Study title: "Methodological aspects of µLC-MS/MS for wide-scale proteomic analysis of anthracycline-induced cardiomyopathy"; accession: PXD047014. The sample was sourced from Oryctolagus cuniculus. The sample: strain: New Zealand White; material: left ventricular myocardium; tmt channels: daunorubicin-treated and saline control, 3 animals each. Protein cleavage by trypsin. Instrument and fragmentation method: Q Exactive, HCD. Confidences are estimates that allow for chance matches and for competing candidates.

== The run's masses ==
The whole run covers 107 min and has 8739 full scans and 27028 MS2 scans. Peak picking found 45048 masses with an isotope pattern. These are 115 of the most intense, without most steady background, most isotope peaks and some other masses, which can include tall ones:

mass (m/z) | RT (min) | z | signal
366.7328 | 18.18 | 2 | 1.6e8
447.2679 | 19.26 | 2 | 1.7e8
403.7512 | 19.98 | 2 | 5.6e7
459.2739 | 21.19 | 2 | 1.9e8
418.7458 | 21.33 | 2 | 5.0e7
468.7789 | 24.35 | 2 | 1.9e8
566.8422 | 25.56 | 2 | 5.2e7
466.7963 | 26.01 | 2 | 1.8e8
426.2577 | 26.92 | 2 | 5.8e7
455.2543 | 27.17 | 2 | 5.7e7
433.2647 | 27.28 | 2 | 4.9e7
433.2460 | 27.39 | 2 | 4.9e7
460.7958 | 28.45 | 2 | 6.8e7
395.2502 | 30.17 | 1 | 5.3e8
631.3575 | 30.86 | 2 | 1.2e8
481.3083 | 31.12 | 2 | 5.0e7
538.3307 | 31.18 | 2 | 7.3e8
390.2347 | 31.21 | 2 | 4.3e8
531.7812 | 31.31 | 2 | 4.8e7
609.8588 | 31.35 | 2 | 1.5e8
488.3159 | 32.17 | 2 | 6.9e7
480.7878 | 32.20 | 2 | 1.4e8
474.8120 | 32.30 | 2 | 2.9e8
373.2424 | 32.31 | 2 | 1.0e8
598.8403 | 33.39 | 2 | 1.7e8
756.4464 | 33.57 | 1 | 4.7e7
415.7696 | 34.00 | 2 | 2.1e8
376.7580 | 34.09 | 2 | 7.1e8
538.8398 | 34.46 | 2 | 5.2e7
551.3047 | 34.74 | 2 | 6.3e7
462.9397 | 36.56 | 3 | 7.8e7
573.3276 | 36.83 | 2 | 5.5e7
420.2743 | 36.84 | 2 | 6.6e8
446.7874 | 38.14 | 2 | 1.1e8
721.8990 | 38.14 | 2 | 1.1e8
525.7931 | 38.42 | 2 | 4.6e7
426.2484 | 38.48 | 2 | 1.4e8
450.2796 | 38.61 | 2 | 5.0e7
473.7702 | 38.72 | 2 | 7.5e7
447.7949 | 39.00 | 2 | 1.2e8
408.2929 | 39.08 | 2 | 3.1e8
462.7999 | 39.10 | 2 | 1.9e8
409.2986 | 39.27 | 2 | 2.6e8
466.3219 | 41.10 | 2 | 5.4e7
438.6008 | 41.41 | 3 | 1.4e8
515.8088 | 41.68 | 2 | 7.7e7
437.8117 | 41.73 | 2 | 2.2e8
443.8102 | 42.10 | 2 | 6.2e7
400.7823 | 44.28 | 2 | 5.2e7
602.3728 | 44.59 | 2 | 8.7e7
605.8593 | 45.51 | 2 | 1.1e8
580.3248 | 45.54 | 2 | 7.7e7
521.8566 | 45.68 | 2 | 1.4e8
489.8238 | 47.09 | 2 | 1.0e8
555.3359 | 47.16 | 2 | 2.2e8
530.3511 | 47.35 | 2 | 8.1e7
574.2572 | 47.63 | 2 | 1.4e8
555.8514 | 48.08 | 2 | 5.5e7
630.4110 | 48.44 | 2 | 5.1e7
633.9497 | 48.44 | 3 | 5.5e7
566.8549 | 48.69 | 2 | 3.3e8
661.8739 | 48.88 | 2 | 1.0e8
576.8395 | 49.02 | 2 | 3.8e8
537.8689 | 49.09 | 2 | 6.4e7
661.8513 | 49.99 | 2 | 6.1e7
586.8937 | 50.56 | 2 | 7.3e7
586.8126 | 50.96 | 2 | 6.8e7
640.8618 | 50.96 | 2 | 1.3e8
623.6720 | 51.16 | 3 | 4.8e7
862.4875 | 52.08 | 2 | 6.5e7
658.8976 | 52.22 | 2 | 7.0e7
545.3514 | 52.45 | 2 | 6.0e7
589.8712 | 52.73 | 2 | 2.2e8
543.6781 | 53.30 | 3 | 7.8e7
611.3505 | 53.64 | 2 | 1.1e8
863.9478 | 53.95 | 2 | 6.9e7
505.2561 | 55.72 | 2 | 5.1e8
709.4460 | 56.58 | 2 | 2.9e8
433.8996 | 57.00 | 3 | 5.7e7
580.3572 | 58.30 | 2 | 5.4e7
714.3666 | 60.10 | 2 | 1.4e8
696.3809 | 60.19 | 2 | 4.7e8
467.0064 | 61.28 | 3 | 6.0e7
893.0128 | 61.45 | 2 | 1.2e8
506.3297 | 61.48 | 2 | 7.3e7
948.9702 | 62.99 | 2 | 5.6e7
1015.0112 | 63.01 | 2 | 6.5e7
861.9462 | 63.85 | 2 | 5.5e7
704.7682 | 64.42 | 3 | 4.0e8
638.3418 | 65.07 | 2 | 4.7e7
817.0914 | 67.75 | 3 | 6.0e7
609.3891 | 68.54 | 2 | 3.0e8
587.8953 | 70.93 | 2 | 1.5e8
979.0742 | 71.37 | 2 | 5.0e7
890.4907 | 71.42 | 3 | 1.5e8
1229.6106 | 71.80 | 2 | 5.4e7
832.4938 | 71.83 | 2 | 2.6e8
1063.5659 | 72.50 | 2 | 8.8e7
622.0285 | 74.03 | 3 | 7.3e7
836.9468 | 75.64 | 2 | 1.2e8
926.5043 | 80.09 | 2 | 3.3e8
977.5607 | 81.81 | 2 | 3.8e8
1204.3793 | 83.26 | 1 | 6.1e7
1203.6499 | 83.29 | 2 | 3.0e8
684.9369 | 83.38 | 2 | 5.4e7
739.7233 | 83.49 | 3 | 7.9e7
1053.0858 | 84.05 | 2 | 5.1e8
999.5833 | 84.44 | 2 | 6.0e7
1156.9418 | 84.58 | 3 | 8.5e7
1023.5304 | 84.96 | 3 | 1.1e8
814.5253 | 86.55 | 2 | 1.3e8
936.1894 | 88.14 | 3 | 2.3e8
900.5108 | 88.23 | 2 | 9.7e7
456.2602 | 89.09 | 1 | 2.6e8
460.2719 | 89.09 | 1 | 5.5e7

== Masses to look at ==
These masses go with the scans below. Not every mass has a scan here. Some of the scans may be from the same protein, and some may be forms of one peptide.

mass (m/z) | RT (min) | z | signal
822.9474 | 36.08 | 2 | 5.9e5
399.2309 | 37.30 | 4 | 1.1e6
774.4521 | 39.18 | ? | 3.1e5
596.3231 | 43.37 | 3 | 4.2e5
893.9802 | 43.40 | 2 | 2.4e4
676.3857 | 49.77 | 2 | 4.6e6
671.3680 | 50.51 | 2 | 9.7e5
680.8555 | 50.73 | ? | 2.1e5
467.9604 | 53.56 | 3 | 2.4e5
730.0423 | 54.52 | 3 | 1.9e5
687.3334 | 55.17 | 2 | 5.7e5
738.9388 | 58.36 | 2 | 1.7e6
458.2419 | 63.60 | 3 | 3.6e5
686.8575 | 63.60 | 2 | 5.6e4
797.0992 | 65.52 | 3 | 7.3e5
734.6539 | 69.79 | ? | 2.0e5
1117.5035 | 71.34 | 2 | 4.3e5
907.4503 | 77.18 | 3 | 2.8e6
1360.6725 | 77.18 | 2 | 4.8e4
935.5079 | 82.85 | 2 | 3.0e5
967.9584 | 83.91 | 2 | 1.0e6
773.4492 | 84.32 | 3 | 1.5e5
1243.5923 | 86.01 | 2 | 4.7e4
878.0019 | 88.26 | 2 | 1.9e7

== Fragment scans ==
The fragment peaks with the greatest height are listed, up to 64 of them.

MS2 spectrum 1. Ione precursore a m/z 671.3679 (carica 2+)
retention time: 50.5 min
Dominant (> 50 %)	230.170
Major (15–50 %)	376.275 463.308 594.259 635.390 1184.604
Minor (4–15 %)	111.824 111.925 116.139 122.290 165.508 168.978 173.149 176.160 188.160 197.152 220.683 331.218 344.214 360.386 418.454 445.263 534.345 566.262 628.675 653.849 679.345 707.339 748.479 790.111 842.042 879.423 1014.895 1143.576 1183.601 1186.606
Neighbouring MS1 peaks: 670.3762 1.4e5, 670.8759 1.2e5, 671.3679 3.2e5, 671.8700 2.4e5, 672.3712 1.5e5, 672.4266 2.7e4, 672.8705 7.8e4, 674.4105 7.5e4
Suggested sequence: (tmt)-TNC(mmts)LTASK(tmt)
Assignment confidence: secure, 99%
From: Malate dehydrogenase (MDH1, G1SQG5)
Fragment annotation: 230.170 whole tag; 331.218 b1; 376.275 y1; 445.263 b2; 463.308 y2; 534.345 y3; 566.262 a3; 594.259 b3; 635.390 y4; 679.345 a4; 707.339 b4; 748.479 y5; 879.423 b6

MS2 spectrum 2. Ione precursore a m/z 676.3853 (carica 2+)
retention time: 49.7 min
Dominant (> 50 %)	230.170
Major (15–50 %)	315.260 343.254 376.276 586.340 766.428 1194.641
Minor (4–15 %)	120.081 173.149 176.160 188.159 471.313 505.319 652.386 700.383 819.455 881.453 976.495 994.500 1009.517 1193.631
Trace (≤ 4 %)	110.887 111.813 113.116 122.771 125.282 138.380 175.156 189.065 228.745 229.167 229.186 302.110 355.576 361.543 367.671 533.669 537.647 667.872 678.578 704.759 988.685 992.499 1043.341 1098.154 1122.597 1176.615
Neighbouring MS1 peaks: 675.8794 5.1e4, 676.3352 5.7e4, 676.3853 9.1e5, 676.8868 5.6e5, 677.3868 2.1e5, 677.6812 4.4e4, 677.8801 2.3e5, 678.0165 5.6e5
Suggested sequence: (tmt)-IQDNFEK(tmt)
Assignment confidence: secure, 99%
From: Glycogen debranching enzyme (AGL, P35574)
Fragment annotation: 120.081 F immonium; 230.170 whole tag; 315.260 a1; 343.254 b1; 376.276 y1; 471.313 b2; 505.319 y2; 586.340 b3; 652.386 y3; 667.872 precursor-NH3++; 700.383 b4; 766.428 y4; 881.453 y5; 976.495 b6; 1009.517 y6

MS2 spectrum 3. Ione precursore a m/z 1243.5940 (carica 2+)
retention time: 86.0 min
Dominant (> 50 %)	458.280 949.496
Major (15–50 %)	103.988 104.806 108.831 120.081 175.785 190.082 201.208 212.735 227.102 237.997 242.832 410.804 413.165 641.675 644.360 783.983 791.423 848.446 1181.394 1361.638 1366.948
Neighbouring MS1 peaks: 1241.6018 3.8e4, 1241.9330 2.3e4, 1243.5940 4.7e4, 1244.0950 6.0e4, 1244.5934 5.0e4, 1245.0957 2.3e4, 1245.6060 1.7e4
Suggested sequence: (tmt)-DIWFGTPEGEFVSMGVISDGN
Assignment confidence: probable, 90%
From: Malate dehydrogenase (MDH1, G1SQG5)
Fragment annotation: 120.081 F immonium; 190.082 y2; 227.102 internal-PE; 413.165 internal-PEGE; 458.280 b2; 644.360 b3; 791.423 b4; 848.446 b5; 949.496 b6; 1361.638 b10

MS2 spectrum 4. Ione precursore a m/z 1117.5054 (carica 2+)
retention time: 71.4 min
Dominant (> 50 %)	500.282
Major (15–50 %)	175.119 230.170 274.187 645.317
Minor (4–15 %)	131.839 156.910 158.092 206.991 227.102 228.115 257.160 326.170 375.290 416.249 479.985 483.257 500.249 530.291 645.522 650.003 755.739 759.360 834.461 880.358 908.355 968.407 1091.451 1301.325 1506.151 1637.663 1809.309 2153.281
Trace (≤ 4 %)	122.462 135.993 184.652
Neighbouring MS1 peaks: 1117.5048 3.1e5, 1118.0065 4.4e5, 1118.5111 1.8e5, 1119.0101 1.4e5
Suggested sequence: (tmt)-WNDNC(mmts)PNWNTVDPEVR
Assignment confidence: secure, 99%
From: Calpain-2 catalytic subunit (CAPN2, G1TKY3)
Fragment annotation: 158.092 y1-NH3; 175.119 y1; 227.102 internal-PE; 230.170 whole tag; 257.160 y2-NH3; 274.187 y2; 326.170 internal-PEV; 416.249 b1; 483.257 y4-NH3; 500.282 y4; 530.291 b2; 645.317 b3; 759.360 b4; 880.358 a5; 908.355 b5

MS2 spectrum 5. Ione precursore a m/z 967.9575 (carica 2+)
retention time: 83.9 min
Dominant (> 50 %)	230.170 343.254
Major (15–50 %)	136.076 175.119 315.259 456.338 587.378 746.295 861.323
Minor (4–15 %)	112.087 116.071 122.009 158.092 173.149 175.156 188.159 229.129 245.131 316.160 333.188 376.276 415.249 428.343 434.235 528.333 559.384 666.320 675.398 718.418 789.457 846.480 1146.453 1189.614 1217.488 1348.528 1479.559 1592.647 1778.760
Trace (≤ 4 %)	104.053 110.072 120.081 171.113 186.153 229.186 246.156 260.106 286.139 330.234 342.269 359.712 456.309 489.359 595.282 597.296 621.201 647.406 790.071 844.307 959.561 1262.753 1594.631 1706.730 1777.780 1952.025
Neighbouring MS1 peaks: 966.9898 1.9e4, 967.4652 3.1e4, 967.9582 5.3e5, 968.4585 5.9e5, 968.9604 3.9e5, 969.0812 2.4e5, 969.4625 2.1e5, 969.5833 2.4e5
Suggested sequence: (tmt)-LLMMAGIDDC(mmts)YTSAR
Assignment confidence: secure, 99%
From: Small ribosomal subunit protein uS5 (A0ABF7PQ96)
Fragment annotation: 104.053 M immonium; 112.087 R-NH3 immonium; 136.076 Y immonium; 158.092 y1-NH3; 171.113 internal-GI; 175.119 y1; 229.129 y2-NH3; 230.170 whole tag; 245.131 internal-LM; 246.156 y2; 260.106 internal-MAG; 286.139 internal-GID; 315.259 a1; 316.160 y3-NH3; 333.188 y3; 343.254 b1; 428.343 a2; 434.235 y4; 456.338 b2; 559.384 a3; 587.378 b3; 597.296 y5; 718.418 b4; 746.295 y6; 789.457 b5; 846.480 b6; 861.323 y7; 959.561 b7; 1146.453 y10; 1189.614 b9; 1217.488 y11; 1348.528 y12; 1479.559 y13; 1592.647 y14

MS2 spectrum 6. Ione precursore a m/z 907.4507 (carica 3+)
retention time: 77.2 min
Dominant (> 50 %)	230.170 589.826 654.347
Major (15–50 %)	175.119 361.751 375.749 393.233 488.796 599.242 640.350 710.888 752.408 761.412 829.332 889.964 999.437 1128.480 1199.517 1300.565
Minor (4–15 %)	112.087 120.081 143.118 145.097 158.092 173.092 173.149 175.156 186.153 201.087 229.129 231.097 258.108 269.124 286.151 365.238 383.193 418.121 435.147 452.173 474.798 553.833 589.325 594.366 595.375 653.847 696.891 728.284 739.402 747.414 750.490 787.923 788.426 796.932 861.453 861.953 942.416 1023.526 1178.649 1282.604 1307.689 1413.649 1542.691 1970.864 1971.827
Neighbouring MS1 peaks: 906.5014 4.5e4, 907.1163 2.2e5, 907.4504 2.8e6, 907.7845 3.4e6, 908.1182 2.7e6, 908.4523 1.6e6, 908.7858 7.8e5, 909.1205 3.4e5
Suggested sequence: (tmt)-YK(tmt)PESDELTAEGITEFC(mmts)QR
Assignment confidence: secure, 99%
From: Protein disulfide-isomerase (P4HB, P21195)
Fragment annotation: 112.087 R-NH3 immonium; 120.081 F immonium; 145.097 internal-TA-CO; 158.092 y1-NH3; 173.092 internal-TA; 175.119 y1; 201.087 internal-AE; 230.170 whole tag; 231.097 internal-TE; 258.108 internal-AEG; 286.151 y2-NH3; 365.238 a1; 375.749 b2++; 393.233 b1; 435.147 y3-NH3; 452.173 y3; 488.796 b4++; 589.826 b6++; 599.242 y4; 654.347 b7++; 710.888 b8++; 728.284 y5; 750.490 b2; 752.408 b9-H2O++; 761.412 b9++; 787.923 b10-H2O++; 788.426 b10-NH3++; 796.932 b10++; 829.332 y6; 861.453 b11++; 861.953 b11++ iso1; 889.964 b12++; 942.416 y7; 999.437 y8; 1128.480 y9; 1178.649 b6; 1199.517 y10; 1300.565 y11; 1307.689 b7; 1413.649 y12; 1542.691 y13

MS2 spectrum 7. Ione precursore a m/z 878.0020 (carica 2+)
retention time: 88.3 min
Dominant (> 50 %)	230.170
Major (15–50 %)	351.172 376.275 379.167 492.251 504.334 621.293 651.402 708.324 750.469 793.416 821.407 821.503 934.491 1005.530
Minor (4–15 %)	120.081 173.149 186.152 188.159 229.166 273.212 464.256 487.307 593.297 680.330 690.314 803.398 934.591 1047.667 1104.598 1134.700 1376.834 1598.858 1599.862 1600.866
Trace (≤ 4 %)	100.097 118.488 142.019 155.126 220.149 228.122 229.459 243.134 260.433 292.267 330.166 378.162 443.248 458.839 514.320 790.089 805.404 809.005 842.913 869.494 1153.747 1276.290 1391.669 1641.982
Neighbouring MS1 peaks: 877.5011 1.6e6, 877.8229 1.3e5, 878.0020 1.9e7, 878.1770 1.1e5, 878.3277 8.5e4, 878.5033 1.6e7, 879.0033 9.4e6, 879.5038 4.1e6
Suggested sequence: (tmt)-C(mmts)IESLIAVFQK(tmt)
Assignment confidence: secure, 99%
From: Protein S100-A10 (S100A10, G1SNE8)
Fragment annotation: 120.081 F immonium; 230.170 whole tag; 243.134 internal-IE; 330.166 internal-IES; 351.172 a1; 376.275 y1; 379.167 b1; 443.248 internal-IESL; 464.256 a2; 487.307 y2-NH3; 492.251 b2; 504.334 y2; 593.297 a3; 621.293 b3; 651.402 y3; 680.330 a4; 690.314 b4-H2O; 708.324 b4; 750.469 y4; 793.416 a5; 803.398 b5-H2O; 821.407 b5; 821.503 y5; 869.494 precursor-NH3++; 934.491 b6; 934.591 y6; 1005.530 b7; 1047.667 y7; 1104.598 b8; 1134.700 y8; 1376.834 y10

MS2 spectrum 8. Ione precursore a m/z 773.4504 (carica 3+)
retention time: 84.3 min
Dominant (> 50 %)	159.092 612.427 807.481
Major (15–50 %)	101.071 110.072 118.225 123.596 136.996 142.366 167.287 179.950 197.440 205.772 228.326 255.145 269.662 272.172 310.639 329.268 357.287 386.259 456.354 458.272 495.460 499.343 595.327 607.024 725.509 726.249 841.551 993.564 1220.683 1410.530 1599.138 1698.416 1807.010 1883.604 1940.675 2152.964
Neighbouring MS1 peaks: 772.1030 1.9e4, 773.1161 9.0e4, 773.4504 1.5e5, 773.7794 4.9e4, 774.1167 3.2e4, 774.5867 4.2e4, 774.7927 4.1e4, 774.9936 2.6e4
Suggested sequence: (tmt)-GVLLLDQEGGLWLVHSVPR picked at isotope +1
Assignment confidence: secure, 99%
From: Deoxyribonuclease-2-alpha (DNASE2, G1TGM9)
Fragment annotation: 101.071 Q immonium; 110.072 H immonium; 159.092 W immonium; 255.145 y2-NH3; 272.172 y2; 386.259 b2; 458.272 y4; 499.343 b3; 595.327 y5; 612.427 b4; 725.509 b5; 807.481 y7; 993.564 y8; 1220.683 y11

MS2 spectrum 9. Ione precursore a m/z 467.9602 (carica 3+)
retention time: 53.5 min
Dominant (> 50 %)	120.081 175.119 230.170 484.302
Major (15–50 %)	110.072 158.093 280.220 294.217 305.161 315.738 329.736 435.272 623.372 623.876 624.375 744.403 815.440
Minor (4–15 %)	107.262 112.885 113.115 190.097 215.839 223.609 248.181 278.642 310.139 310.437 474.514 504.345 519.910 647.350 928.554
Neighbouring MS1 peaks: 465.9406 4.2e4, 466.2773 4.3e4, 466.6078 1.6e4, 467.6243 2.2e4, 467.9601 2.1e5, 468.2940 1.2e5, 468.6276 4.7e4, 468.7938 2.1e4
Suggested sequence: (tmt)-K(tmt)APPDLFR
Assignment confidence: secure, 98%
From: Calpain-2 catalytic subunit (CAPN2, G1TKY3)
Fragment annotation: 120.081 F immonium; 158.093 y1-NH3; 175.119 y1; 230.170 whole tag; 294.217 b1++; 305.161 y2-NH3; 310.139 internal-PPD; 329.736 b2++; 435.272 y3; 484.302 b5++; 647.350 y5; 744.403 y6; 815.440 y7

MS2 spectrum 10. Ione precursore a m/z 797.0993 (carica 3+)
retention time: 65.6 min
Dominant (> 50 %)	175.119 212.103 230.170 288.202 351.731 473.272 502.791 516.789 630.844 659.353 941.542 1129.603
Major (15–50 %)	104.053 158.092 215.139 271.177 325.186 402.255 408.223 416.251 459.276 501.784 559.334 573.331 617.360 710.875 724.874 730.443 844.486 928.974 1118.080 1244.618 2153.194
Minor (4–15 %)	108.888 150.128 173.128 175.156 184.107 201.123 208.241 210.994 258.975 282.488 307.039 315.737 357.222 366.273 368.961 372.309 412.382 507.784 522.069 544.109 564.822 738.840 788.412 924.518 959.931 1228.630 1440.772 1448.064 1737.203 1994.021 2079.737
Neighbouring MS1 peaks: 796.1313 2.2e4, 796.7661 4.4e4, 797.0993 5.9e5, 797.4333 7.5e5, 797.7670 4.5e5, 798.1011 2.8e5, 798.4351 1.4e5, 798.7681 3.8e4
Suggested sequence: (tmt)-K(tmt)DENSIN(deam)GMPNITVEIR
Assignment confidence: secure, 99%
From: Glycogen debranching enzyme (AGL, P35574)
Fragment annotation: 104.053 M immonium; 158.092 y1-NH3; 173.128 internal-SI-CO; 175.119 y1; 184.107 internal-PN-CO; 201.123 internal-SI; 212.103 internal-PN; 215.139 internal-IT; 230.170 whole tag; 271.177 y2-NH3; 288.202 y2; 325.186 internal-PNI; 351.731 b2++; 416.251 b3++; 473.272 b4++; 507.784 b5-H2O++; 516.789 b5++; 564.822 b6-NH3++; 573.331 b6++; 617.360 y5; 630.844 b7++; 659.353 b8++; 724.874 b9++; 730.443 y6; 844.486 y7; 924.518 y8-NH3; 928.974 b13-NH3++; 941.542 y8; 1129.603 y10; 1244.618 y11

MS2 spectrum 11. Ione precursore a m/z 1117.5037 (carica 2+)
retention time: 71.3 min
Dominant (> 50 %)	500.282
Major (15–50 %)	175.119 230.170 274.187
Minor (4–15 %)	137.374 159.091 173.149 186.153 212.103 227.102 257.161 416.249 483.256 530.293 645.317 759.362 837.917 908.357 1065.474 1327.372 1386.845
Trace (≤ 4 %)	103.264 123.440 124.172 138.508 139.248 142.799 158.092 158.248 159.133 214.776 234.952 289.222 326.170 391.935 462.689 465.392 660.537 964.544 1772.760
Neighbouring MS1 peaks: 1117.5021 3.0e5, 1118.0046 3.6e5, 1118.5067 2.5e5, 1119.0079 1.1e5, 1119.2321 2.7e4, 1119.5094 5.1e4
Same precursor as scan 4 and at about the same time. The peaks in common include scan 4's b1, b2, b3, b4, b5, y1, y2 and y4.
Suggested sequence: (tmt)-WNDNC(mmts)PNWNTVDPEVR
Assignment confidence: secure, 99%
From: Calpain-2 catalytic subunit (CAPN2, G1TKY3)
Fragment annotation: 158.092 y1-NH3; 159.091 W immonium; 175.119 y1; 212.103 internal-PN; 227.102 internal-PE; 230.170 whole tag; 257.161 y2-NH3; 274.187 y2; 326.170 internal-PEV; 416.249 b1; 483.256 y4-NH3; 500.282 y4; 530.293 b2; 645.317 b3; 759.362 b4; 908.357 b5

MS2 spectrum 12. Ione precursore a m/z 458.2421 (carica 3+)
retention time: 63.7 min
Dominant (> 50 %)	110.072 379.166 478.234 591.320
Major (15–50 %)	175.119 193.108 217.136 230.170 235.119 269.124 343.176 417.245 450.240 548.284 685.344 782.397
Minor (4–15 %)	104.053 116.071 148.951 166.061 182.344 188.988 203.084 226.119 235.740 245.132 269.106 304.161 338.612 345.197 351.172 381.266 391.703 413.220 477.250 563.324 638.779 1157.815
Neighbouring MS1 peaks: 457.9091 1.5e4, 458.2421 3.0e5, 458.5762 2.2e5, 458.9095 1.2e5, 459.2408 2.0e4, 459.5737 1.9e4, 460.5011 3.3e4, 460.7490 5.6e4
Suggested sequence: (tmt)-C(mmts)VLPHMIER
Assignment confidence: secure, 99%
From: Dehydrogenase/reductase 7 (DHRS7, G1SH49)
Fragment annotation: 104.053 M immonium; 110.072 H immonium; 175.119 y1; 217.136 internal-MI-CO; 230.170 whole tag; 235.119 internal-PH; 245.132 internal-MI; 269.106 internal-HM; 304.161 y2; 343.176 y5++; 351.172 a1; 379.166 b1; 391.703 y6++; 413.220 b5++; 417.245 y3; 450.240 a2; 478.234 b2; 548.284 y4; 563.324 a3; 591.320 b3; 685.344 y5; 782.397 y6

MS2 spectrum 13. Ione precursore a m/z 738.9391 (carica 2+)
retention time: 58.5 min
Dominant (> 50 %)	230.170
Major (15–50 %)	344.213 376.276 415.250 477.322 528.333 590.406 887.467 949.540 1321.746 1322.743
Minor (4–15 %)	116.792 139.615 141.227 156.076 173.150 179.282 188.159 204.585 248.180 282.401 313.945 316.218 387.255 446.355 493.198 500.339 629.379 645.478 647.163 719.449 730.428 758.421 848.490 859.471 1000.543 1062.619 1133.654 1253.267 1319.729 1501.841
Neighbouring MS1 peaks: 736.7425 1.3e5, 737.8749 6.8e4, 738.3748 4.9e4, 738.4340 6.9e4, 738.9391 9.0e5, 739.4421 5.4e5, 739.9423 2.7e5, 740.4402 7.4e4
Suggested sequence: (tmt)-NALTEELTK(tmt)
Assignment confidence: secure, 99%
From: Dehydrogenase/reductase 7 (DHRS7, G1SH49)
Fragment annotation: 230.170 whole tag; 316.218 a1; 344.213 b1; 376.276 y1; 387.255 a2; 415.250 b2; 477.322 y2; 500.339 a3; 528.333 b3; 590.406 y3; 629.379 b4; 719.449 y4; 730.428 precursor-NH3++; 758.421 b5; 848.490 y5; 859.471 a6; 887.467 b6; 949.540 y6; 1000.543 b7; 1062.619 y7; 1133.654 y8

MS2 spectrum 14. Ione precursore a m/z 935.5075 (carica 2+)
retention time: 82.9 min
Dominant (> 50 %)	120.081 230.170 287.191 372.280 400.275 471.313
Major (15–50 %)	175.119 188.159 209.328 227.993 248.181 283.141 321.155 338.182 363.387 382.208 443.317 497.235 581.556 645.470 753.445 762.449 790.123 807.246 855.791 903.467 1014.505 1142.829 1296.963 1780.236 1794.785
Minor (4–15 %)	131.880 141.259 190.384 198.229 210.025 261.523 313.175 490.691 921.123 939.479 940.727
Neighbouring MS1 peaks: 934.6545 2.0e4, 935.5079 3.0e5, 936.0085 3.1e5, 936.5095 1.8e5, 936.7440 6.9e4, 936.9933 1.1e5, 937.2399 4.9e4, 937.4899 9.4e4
Suggested sequence: (tmt)-GLAPANVDFAFSLYR
Assignment confidence: secure, 99%
From: Corticosteroid-binding globulin (SERPINA6, P23775)
Fragment annotation: 120.081 F immonium; 175.119 y1; 230.170 whole tag; 283.141 internal-PAN; 287.191 b1; 321.155 y2-NH3; 338.182 y2; 372.280 a2; 382.208 internal-PANV; 400.275 b2; 443.317 a3; 471.313 b3; 497.235 internal-PANVD; 753.445 b6; 903.467 y7

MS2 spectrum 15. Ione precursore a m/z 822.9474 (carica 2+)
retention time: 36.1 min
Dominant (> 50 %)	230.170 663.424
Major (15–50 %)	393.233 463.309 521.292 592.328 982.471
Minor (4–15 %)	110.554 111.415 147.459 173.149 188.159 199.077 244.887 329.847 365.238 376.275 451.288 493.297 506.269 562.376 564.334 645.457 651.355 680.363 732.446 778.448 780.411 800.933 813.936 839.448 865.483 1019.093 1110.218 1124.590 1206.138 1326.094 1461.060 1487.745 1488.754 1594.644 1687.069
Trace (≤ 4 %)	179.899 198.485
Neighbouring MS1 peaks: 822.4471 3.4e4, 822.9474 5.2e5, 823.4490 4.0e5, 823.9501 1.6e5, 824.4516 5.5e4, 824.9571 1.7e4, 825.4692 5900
Suggested sequence: (tmt)-YQASTSN(deam)TVSK(tmt)
Assignment confidence: secure, 99%
From: Caveolae associated protein 2 (CAVIN2, G1TEA3)
Fragment annotation: 230.170 whole tag; 365.238 a1; 376.275 y1; 393.233 b1; 463.309 y2; 493.297 a2; 521.292 b2; 562.376 y3; 564.334 a3; 592.328 b3; 663.424 y4; 778.448 y5; 780.411 b5; 813.936 precursor-H2O++; 865.483 y6; 982.471 b7; 1124.590 y9

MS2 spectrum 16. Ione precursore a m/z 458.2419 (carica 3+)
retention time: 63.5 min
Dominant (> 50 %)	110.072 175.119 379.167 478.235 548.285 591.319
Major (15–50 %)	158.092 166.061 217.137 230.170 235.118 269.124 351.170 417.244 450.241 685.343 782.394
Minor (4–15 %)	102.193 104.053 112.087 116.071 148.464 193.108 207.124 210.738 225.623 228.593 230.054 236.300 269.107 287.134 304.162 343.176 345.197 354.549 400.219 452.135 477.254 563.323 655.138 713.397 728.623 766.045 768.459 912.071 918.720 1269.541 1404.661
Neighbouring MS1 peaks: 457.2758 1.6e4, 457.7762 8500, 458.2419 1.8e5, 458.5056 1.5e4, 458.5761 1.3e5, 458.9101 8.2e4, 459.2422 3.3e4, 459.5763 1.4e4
The same precursor as scan 12 and at about the same time. Shared peaks include that scan's b3, y1, y2, y3, y4, y5, y5++ and y6.
Suggested sequence: (tmt)-C(mmts)VLPHMIER
Assignment confidence: secure, 99%
From: Dehydrogenase/reductase 7 (DHRS7, G1SH49)
Fragment annotation: 104.053 M immonium; 110.072 H immonium; 112.087 R-NH3 immonium; 158.092 y1-NH3; 175.119 y1; 207.124 internal-PH-CO; 230.170 whole tag; 235.118 internal-PH; 269.107 internal-HM; 287.134 y2-NH3; 304.162 y2; 343.176 y5++; 351.170 a1; 379.167 b1; 400.219 y3-NH3; 417.244 y3; 450.241 a2; 478.235 b2; 548.285 y4; 563.323 a3; 591.319 b3; 685.343 y5; 782.394 y6

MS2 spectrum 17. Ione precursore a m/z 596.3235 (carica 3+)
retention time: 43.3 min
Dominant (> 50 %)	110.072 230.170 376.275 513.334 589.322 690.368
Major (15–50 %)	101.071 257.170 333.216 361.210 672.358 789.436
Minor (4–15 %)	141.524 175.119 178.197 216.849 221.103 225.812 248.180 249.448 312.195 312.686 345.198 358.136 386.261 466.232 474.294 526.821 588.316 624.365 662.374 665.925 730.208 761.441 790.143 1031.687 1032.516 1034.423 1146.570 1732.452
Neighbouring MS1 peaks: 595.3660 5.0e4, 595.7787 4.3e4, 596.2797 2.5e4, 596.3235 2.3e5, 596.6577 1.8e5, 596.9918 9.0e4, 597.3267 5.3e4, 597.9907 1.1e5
Suggested sequence: (tmt)-MLDTVQDNQHK(tmt)
Assignment confidence: secure, 99%
From: Caveolae associated protein 2 (CAVIN2, G1TEA3)
Fragment annotation: 101.071 Q immonium; 110.072 H immonium; 230.170 whole tag; 257.170 y2++; 312.686 y3-NH3++; 333.216 a1; 358.136 internal-QDN; 361.210 b1; 376.275 y1; 474.294 b2; 513.334 y2; 589.322 b3; 624.365 y3-NH3; 662.374 a4; 672.358 b4-H2O; 690.368 b4; 761.441 a5; 789.436 b5; 1032.516 b7; 1146.570 b8

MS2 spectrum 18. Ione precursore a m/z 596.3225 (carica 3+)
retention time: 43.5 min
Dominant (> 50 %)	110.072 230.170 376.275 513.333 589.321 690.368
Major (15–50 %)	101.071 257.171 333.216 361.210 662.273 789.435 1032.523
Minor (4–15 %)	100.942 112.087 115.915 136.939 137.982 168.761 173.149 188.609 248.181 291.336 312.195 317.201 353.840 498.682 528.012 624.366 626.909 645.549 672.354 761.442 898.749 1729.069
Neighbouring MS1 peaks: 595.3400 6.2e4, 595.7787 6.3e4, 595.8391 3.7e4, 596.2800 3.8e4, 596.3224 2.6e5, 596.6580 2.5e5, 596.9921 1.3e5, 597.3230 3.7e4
The same precursor as scan 17 and at about the same time. Shared peaks include that scan's b1, b3, b4, b5, b7, y1, y2 and y2++.
Suggested sequence: (tmt)-MLDTVQDNQHK(tmt)
Assignment confidence: secure, 99%
From: Caveolae associated protein 2 (CAVIN2, G1TEA3)
Fragment annotation: 101.071 Q immonium; 110.072 H immonium; 230.170 whole tag; 257.171 y2++; 333.216 a1; 361.210 b1; 376.275 y1; 513.333 y2; 589.321 b3; 624.366 y3-NH3; 672.354 b4-H2O; 690.368 b4; 761.442 a5; 789.435 b5; 1032.523 b7

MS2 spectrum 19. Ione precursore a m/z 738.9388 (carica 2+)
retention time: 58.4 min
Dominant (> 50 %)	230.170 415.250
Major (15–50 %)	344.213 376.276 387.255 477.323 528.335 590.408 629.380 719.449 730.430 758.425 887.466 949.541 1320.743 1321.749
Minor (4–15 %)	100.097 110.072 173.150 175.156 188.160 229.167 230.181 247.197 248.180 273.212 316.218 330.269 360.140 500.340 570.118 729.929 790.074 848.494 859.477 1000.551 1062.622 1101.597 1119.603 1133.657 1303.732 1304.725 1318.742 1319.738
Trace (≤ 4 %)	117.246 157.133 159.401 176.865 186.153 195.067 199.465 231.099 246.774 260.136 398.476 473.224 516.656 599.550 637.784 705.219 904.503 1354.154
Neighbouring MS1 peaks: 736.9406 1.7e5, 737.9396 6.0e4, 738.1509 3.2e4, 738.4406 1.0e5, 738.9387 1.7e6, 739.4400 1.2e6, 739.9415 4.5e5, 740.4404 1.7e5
The same precursor as scan 13 and at about the same time. Recurring here: scan 13's y1, y2, y3, y4, y5, y6, y7 and y8.
Suggested sequence: (tmt)-NALTEELTK(tmt)
Assignment confidence: secure, 99%
From: Dehydrogenase/reductase 7 (DHRS7, G1SH49)
Fragment annotation: 230.170 whole tag; 231.099 internal-TE; 316.218 a1; 344.213 b1; 360.140 internal-TEE; 376.276 y1; 387.255 a2; 415.250 b2; 473.224 internal-LTEE; 477.323 y2; 500.340 a3; 528.335 b3; 590.408 y3; 629.380 b4; 719.449 y4; 729.929 precursor-H2O++; 730.430 precursor-NH3++; 758.425 b5; 848.494 y5; 859.477 a6; 887.466 b6; 949.541 y6; 1000.551 b7; 1062.622 y7; 1101.597 b8; 1133.657 y8

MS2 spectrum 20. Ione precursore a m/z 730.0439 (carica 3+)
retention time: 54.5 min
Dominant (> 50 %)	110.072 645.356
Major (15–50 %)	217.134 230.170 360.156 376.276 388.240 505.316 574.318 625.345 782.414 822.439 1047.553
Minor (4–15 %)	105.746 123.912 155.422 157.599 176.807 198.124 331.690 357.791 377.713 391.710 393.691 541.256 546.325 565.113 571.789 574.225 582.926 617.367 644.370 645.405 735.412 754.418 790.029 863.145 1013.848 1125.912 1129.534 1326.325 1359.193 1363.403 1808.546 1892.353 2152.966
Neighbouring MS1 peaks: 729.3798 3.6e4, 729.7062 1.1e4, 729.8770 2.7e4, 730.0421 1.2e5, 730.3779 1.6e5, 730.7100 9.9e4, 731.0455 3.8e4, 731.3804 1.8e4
Suggested sequence: (tmt)-GTWAHPFDPQSTEEK(tmt)
Assignment confidence: secure, 99%
From: Corticosteroid-binding globulin (SERPINA6, P23775)
Fragment annotation: 110.072 H immonium; 230.170 whole tag; 360.156 internal-PFD; 376.276 y1; 388.240 b2; 391.710 b5++; 505.316 y2; 546.325 a3; 574.318 b3; 645.356 b4; 735.412 y4; 754.418 a5; 782.414 b5; 822.439 y5; 1047.553 y7

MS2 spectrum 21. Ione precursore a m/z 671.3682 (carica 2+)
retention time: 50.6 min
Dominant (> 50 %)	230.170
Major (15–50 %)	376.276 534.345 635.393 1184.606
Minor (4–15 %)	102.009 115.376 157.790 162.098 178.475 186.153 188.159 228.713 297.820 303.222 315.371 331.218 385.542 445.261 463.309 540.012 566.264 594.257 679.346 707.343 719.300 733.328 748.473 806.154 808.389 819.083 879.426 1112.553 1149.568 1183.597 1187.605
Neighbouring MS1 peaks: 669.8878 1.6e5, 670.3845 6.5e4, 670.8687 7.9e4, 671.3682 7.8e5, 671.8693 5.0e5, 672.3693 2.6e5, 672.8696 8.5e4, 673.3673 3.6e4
Same precursor as scan 1 and at about the same time. Recurring here: that scan's b3, b4, b6, y1, y2, y3, y4 and y5.
Suggested sequence: (tmt)-TNC(mmts)LTASK(tmt)
Assignment confidence: secure, 99%
From: Malate dehydrogenase (MDH1, G1SQG5)
Fragment annotation: 230.170 whole tag; 303.222 a1; 331.218 b1; 376.276 y1; 445.261 b2; 463.309 y2; 534.345 y3; 566.264 a3; 594.257 b3; 635.393 y4; 679.346 a4; 707.343 b4; 748.473 y5; 808.389 b5; 879.426 b6

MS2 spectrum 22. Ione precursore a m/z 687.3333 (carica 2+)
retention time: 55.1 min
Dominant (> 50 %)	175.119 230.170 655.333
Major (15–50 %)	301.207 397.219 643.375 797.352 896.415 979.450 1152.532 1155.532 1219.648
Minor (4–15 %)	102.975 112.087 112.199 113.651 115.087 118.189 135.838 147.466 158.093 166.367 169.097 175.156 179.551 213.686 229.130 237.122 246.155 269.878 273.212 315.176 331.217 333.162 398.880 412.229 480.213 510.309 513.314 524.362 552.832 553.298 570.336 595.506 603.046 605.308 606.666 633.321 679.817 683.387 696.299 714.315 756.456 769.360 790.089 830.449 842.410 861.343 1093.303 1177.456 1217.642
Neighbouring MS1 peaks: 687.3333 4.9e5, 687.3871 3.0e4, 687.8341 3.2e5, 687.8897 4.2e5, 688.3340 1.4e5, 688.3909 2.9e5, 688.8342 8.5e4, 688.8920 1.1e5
Suggested sequence: (tmt)-TC(mmts)FSM(ox)VPAAR
Assignment confidence: secure, 99%
From: Isochorismatase-like domain-containing protein (A0A5F9D2H0)
Fragment annotation: 112.087 R-NH3 immonium; 158.093 y1-NH3; 175.119 y1; 229.130 y2-NH3; 230.170 whole tag; 246.155 y2; 331.217 b1; 397.219 y4-NH3; 480.213 b2; 513.314 y5; 655.333 precursor-CH4SO++; 683.387 y7-CH4SO; 696.299 b4-H2O; 714.315 b4; 797.352 b5-CH4SO; 830.449 y8-CH4SO; 861.343 b5; 896.415 b6-CH4SO; 979.450 y9-CH4SO

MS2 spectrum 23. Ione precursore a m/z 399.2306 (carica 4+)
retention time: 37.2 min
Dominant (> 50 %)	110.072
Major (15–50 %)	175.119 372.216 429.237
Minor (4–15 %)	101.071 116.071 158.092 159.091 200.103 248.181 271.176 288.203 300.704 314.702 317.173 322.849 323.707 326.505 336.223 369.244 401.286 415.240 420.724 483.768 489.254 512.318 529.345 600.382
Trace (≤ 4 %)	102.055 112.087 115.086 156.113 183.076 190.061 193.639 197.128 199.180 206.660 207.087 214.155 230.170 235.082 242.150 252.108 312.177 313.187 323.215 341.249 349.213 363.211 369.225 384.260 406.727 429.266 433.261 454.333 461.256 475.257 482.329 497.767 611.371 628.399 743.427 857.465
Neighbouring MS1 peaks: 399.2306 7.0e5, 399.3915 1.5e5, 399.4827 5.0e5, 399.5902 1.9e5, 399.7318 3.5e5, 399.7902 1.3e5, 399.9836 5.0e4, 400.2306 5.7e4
Suggested sequence: (tmt)-RLEN(deam)NHAQLLR
Assignment confidence: probable, 95%
From: Caveolae associated protein 2 (CAVIN2, G1TEA3)
Fragment annotation: 101.071 Q immonium; 102.055 E immonium; 110.072 H immonium; 112.087 R-NH3 immonium; 158.092 y1-NH3; 175.119 y1; 193.639 b1++; 200.103 internal-AQ; 214.155 internal-QL-CO; 230.170 whole tag; 242.150 internal-QL; 252.108 internal-NH; 271.176 y2-NH3; 288.203 y2; 313.187 internal-AQL; 314.702 b3++; 363.211 b4-H2O++; 369.225 y6++; 372.216 b4++; 384.260 y3-NH3; 401.286 y3; 420.724 b5-NH3++; 429.237 b5++; 482.329 b2-NH3; 489.254 b6-NH3++; 497.767 b6++; 512.318 y4-NH3; 529.345 y4; 600.382 y5; 611.371 b3-NH3; 628.399 b3; 743.427 b4; 857.465 b5

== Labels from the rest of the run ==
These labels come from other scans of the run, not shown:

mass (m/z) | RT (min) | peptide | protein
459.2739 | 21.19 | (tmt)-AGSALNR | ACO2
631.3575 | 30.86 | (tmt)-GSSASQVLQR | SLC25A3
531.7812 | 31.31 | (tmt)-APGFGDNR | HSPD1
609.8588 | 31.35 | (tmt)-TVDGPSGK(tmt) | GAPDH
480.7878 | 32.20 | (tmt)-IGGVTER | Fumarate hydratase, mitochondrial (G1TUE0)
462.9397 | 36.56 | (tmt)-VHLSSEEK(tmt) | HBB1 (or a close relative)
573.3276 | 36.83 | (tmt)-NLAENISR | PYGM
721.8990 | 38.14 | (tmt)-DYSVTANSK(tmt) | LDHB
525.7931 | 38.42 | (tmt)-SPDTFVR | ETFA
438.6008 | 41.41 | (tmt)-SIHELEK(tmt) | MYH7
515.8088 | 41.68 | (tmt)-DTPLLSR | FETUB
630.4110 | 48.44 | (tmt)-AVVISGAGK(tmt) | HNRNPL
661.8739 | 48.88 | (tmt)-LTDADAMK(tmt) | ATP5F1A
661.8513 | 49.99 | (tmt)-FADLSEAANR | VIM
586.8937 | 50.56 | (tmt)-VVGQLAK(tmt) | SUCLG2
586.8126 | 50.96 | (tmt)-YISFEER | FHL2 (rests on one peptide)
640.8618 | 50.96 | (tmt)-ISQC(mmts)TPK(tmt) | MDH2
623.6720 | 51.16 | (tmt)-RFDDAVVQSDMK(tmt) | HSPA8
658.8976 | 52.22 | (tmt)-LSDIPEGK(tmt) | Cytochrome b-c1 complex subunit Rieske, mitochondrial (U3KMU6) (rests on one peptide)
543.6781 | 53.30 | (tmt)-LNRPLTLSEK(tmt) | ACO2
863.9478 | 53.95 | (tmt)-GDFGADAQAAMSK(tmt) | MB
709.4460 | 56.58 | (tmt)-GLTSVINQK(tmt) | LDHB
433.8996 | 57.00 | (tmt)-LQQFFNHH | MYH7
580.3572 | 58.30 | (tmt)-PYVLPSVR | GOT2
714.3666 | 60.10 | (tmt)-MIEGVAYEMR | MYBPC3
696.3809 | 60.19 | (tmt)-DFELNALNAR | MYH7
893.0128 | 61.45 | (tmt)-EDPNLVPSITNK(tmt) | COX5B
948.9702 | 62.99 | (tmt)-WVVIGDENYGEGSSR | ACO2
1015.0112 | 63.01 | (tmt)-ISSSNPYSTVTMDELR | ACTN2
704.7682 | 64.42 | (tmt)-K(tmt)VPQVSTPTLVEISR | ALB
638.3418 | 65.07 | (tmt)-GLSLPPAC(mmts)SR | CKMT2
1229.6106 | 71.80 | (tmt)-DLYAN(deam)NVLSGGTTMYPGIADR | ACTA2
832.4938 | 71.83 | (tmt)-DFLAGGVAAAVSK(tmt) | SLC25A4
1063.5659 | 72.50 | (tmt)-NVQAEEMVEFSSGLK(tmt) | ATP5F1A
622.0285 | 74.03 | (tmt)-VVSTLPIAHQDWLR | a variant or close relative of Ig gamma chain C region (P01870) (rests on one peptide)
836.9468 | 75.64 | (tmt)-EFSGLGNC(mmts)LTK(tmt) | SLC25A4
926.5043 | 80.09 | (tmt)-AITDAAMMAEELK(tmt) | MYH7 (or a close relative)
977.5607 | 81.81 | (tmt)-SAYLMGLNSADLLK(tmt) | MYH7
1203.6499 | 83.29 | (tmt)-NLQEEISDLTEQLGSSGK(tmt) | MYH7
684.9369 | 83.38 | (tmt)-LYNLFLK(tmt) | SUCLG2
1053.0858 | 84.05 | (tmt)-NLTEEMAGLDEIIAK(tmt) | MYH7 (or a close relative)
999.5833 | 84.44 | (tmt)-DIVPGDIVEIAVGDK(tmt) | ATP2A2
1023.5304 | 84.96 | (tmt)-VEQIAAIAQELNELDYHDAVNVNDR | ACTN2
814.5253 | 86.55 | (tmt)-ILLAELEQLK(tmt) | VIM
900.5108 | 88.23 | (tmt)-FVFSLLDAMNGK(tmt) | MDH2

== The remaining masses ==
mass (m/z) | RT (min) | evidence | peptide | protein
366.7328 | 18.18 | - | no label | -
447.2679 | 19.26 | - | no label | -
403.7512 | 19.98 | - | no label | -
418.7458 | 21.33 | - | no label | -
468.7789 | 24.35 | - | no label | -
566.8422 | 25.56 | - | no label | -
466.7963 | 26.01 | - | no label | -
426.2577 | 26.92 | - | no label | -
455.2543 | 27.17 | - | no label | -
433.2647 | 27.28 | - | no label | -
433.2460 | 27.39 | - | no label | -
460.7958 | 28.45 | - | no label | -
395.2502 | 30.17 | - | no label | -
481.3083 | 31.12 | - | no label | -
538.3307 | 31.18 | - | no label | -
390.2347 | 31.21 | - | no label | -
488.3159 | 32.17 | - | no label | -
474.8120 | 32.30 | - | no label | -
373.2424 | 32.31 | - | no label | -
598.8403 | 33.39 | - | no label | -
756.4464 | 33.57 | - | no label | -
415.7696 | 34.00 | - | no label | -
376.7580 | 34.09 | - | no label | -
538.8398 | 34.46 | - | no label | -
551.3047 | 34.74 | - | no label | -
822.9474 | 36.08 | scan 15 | (tmt)-YQASTSN(deam)TVSK(tmt) | CAVIN2
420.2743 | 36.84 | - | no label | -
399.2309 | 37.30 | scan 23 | (tmt)-RLEN(deam)NHAQLLR | CAVIN2
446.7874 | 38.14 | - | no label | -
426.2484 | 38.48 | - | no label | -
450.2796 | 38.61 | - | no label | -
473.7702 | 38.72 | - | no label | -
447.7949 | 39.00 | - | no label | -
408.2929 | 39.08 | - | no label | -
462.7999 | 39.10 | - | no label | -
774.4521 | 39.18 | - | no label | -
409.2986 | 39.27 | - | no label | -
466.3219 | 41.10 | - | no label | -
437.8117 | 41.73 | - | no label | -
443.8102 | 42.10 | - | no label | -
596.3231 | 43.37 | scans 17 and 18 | (tmt)-MLDTVQDNQHK(tmt) | CAVIN2
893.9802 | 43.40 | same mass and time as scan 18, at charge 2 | (tmt)-MLDTVQDNQHK(tmt) | CAVIN2
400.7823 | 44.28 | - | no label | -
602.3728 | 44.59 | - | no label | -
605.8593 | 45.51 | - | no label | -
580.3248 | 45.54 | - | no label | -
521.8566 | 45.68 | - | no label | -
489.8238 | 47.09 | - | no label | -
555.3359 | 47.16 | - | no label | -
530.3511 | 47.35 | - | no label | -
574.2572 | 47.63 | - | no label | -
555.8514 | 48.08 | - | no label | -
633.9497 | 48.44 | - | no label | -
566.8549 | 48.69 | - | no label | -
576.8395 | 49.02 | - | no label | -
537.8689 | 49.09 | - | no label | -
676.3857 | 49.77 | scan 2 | (tmt)-IQDNFEK(tmt) | AGL
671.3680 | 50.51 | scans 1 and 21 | (tmt)-TNC(mmts)LTASK(tmt) | MDH1
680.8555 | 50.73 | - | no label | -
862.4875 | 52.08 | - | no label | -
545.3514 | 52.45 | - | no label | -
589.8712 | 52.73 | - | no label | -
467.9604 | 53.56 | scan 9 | (tmt)-K(tmt)APPDLFR | CAPN2
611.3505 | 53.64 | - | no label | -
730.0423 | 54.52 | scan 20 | (tmt)-GTWAHPFDPQSTEEK(tmt) | SERPINA6
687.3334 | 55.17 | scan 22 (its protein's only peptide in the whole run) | (tmt)-TC(mmts)FSM(ox)VPAAR | Isochorismatase-like domain-containing protein (A0A5F9D2H0) (rests on one peptide)
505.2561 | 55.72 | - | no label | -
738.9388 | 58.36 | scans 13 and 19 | (tmt)-NALTEELTK(tmt) | DHRS7
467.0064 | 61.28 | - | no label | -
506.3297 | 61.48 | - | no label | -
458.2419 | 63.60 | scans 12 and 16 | (tmt)-C(mmts)VLPHMIER | DHRS7
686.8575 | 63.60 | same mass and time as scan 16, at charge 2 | (tmt)-C(mmts)VLPHMIER | DHRS7
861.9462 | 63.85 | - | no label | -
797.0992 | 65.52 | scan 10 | (tmt)-K(tmt)DENSIN(deam)GMPNITVEIR | AGL
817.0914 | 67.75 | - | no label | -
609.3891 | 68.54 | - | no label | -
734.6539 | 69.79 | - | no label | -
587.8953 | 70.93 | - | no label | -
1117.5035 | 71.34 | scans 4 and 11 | (tmt)-WNDNC(mmts)PNWNTVDPEVR | CAPN2
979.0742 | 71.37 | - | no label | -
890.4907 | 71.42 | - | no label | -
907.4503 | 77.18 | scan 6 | (tmt)-YK(tmt)PESDELTAEGITEFC(mmts)QR | P4HB
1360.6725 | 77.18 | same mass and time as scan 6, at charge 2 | (tmt)-YK(tmt)PESDELTAEGITEFC(mmts)QR | P4HB
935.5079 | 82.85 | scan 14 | (tmt)-GLAPANVDFAFSLYR | SERPINA6
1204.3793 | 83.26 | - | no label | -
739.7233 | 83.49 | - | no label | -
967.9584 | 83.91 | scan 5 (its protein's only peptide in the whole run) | (tmt)-LLMMAGIDDC(mmts)YTSAR | Small ribosomal subunit protein uS5 (A0ABF7PQ96) (rests on one peptide)
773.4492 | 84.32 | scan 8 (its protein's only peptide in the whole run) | (tmt)-GVLLLDQEGGLWLVHSVPR picked at isotope +1 | DNASE2 (rests on one peptide)
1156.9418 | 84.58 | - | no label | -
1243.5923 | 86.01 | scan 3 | (tmt)-DIWFGTPEGEFVSMGVISDGN | MDH1
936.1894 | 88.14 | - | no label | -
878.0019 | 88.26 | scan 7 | (tmt)-C(mmts)IESLIAVFQK(tmt) | S100A10
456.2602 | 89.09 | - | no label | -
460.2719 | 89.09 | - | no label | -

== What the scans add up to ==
- Scans 1, 3 and 21: 2 peptides of Malate dehydrogenase (MDH1, G1SQG5). These scans cover residues 135-142 and 256-276 of its 334 residues.
- Scans 2 and 10: 2 peptides of Glycogen debranching enzyme (AGL, P35574). These scans cover residues 814-830 and 1354-1360 of its 1555 residues.
- Scans 4, 9 and 11: 2 peptides of Calpain-2 catalytic subunit (CAPN2, G1TKY3). These scans cover residues 351-358 and 429-444 of its 832 residues.
- Scans 12, 13, 16 and 19: 2 peptides of Dehydrogenase/reductase 7 (DHRS7, G1SH49). These scans cover residues 172-180 and 244-252 of its 339 residues.
- Scans 14 and 20: 2 peptides of Corticosteroid-binding globulin (SERPINA6, P23775). These scans cover residues 16-30 and 183-197 of its 383 residues.
- Scans 15, 17, 18 and 23: 3 peptides of Caveolae associated protein 2 (CAVIN2, G1TEA3). These scans cover residues 68-78, 103-113 and 141-151 of its 424 residues.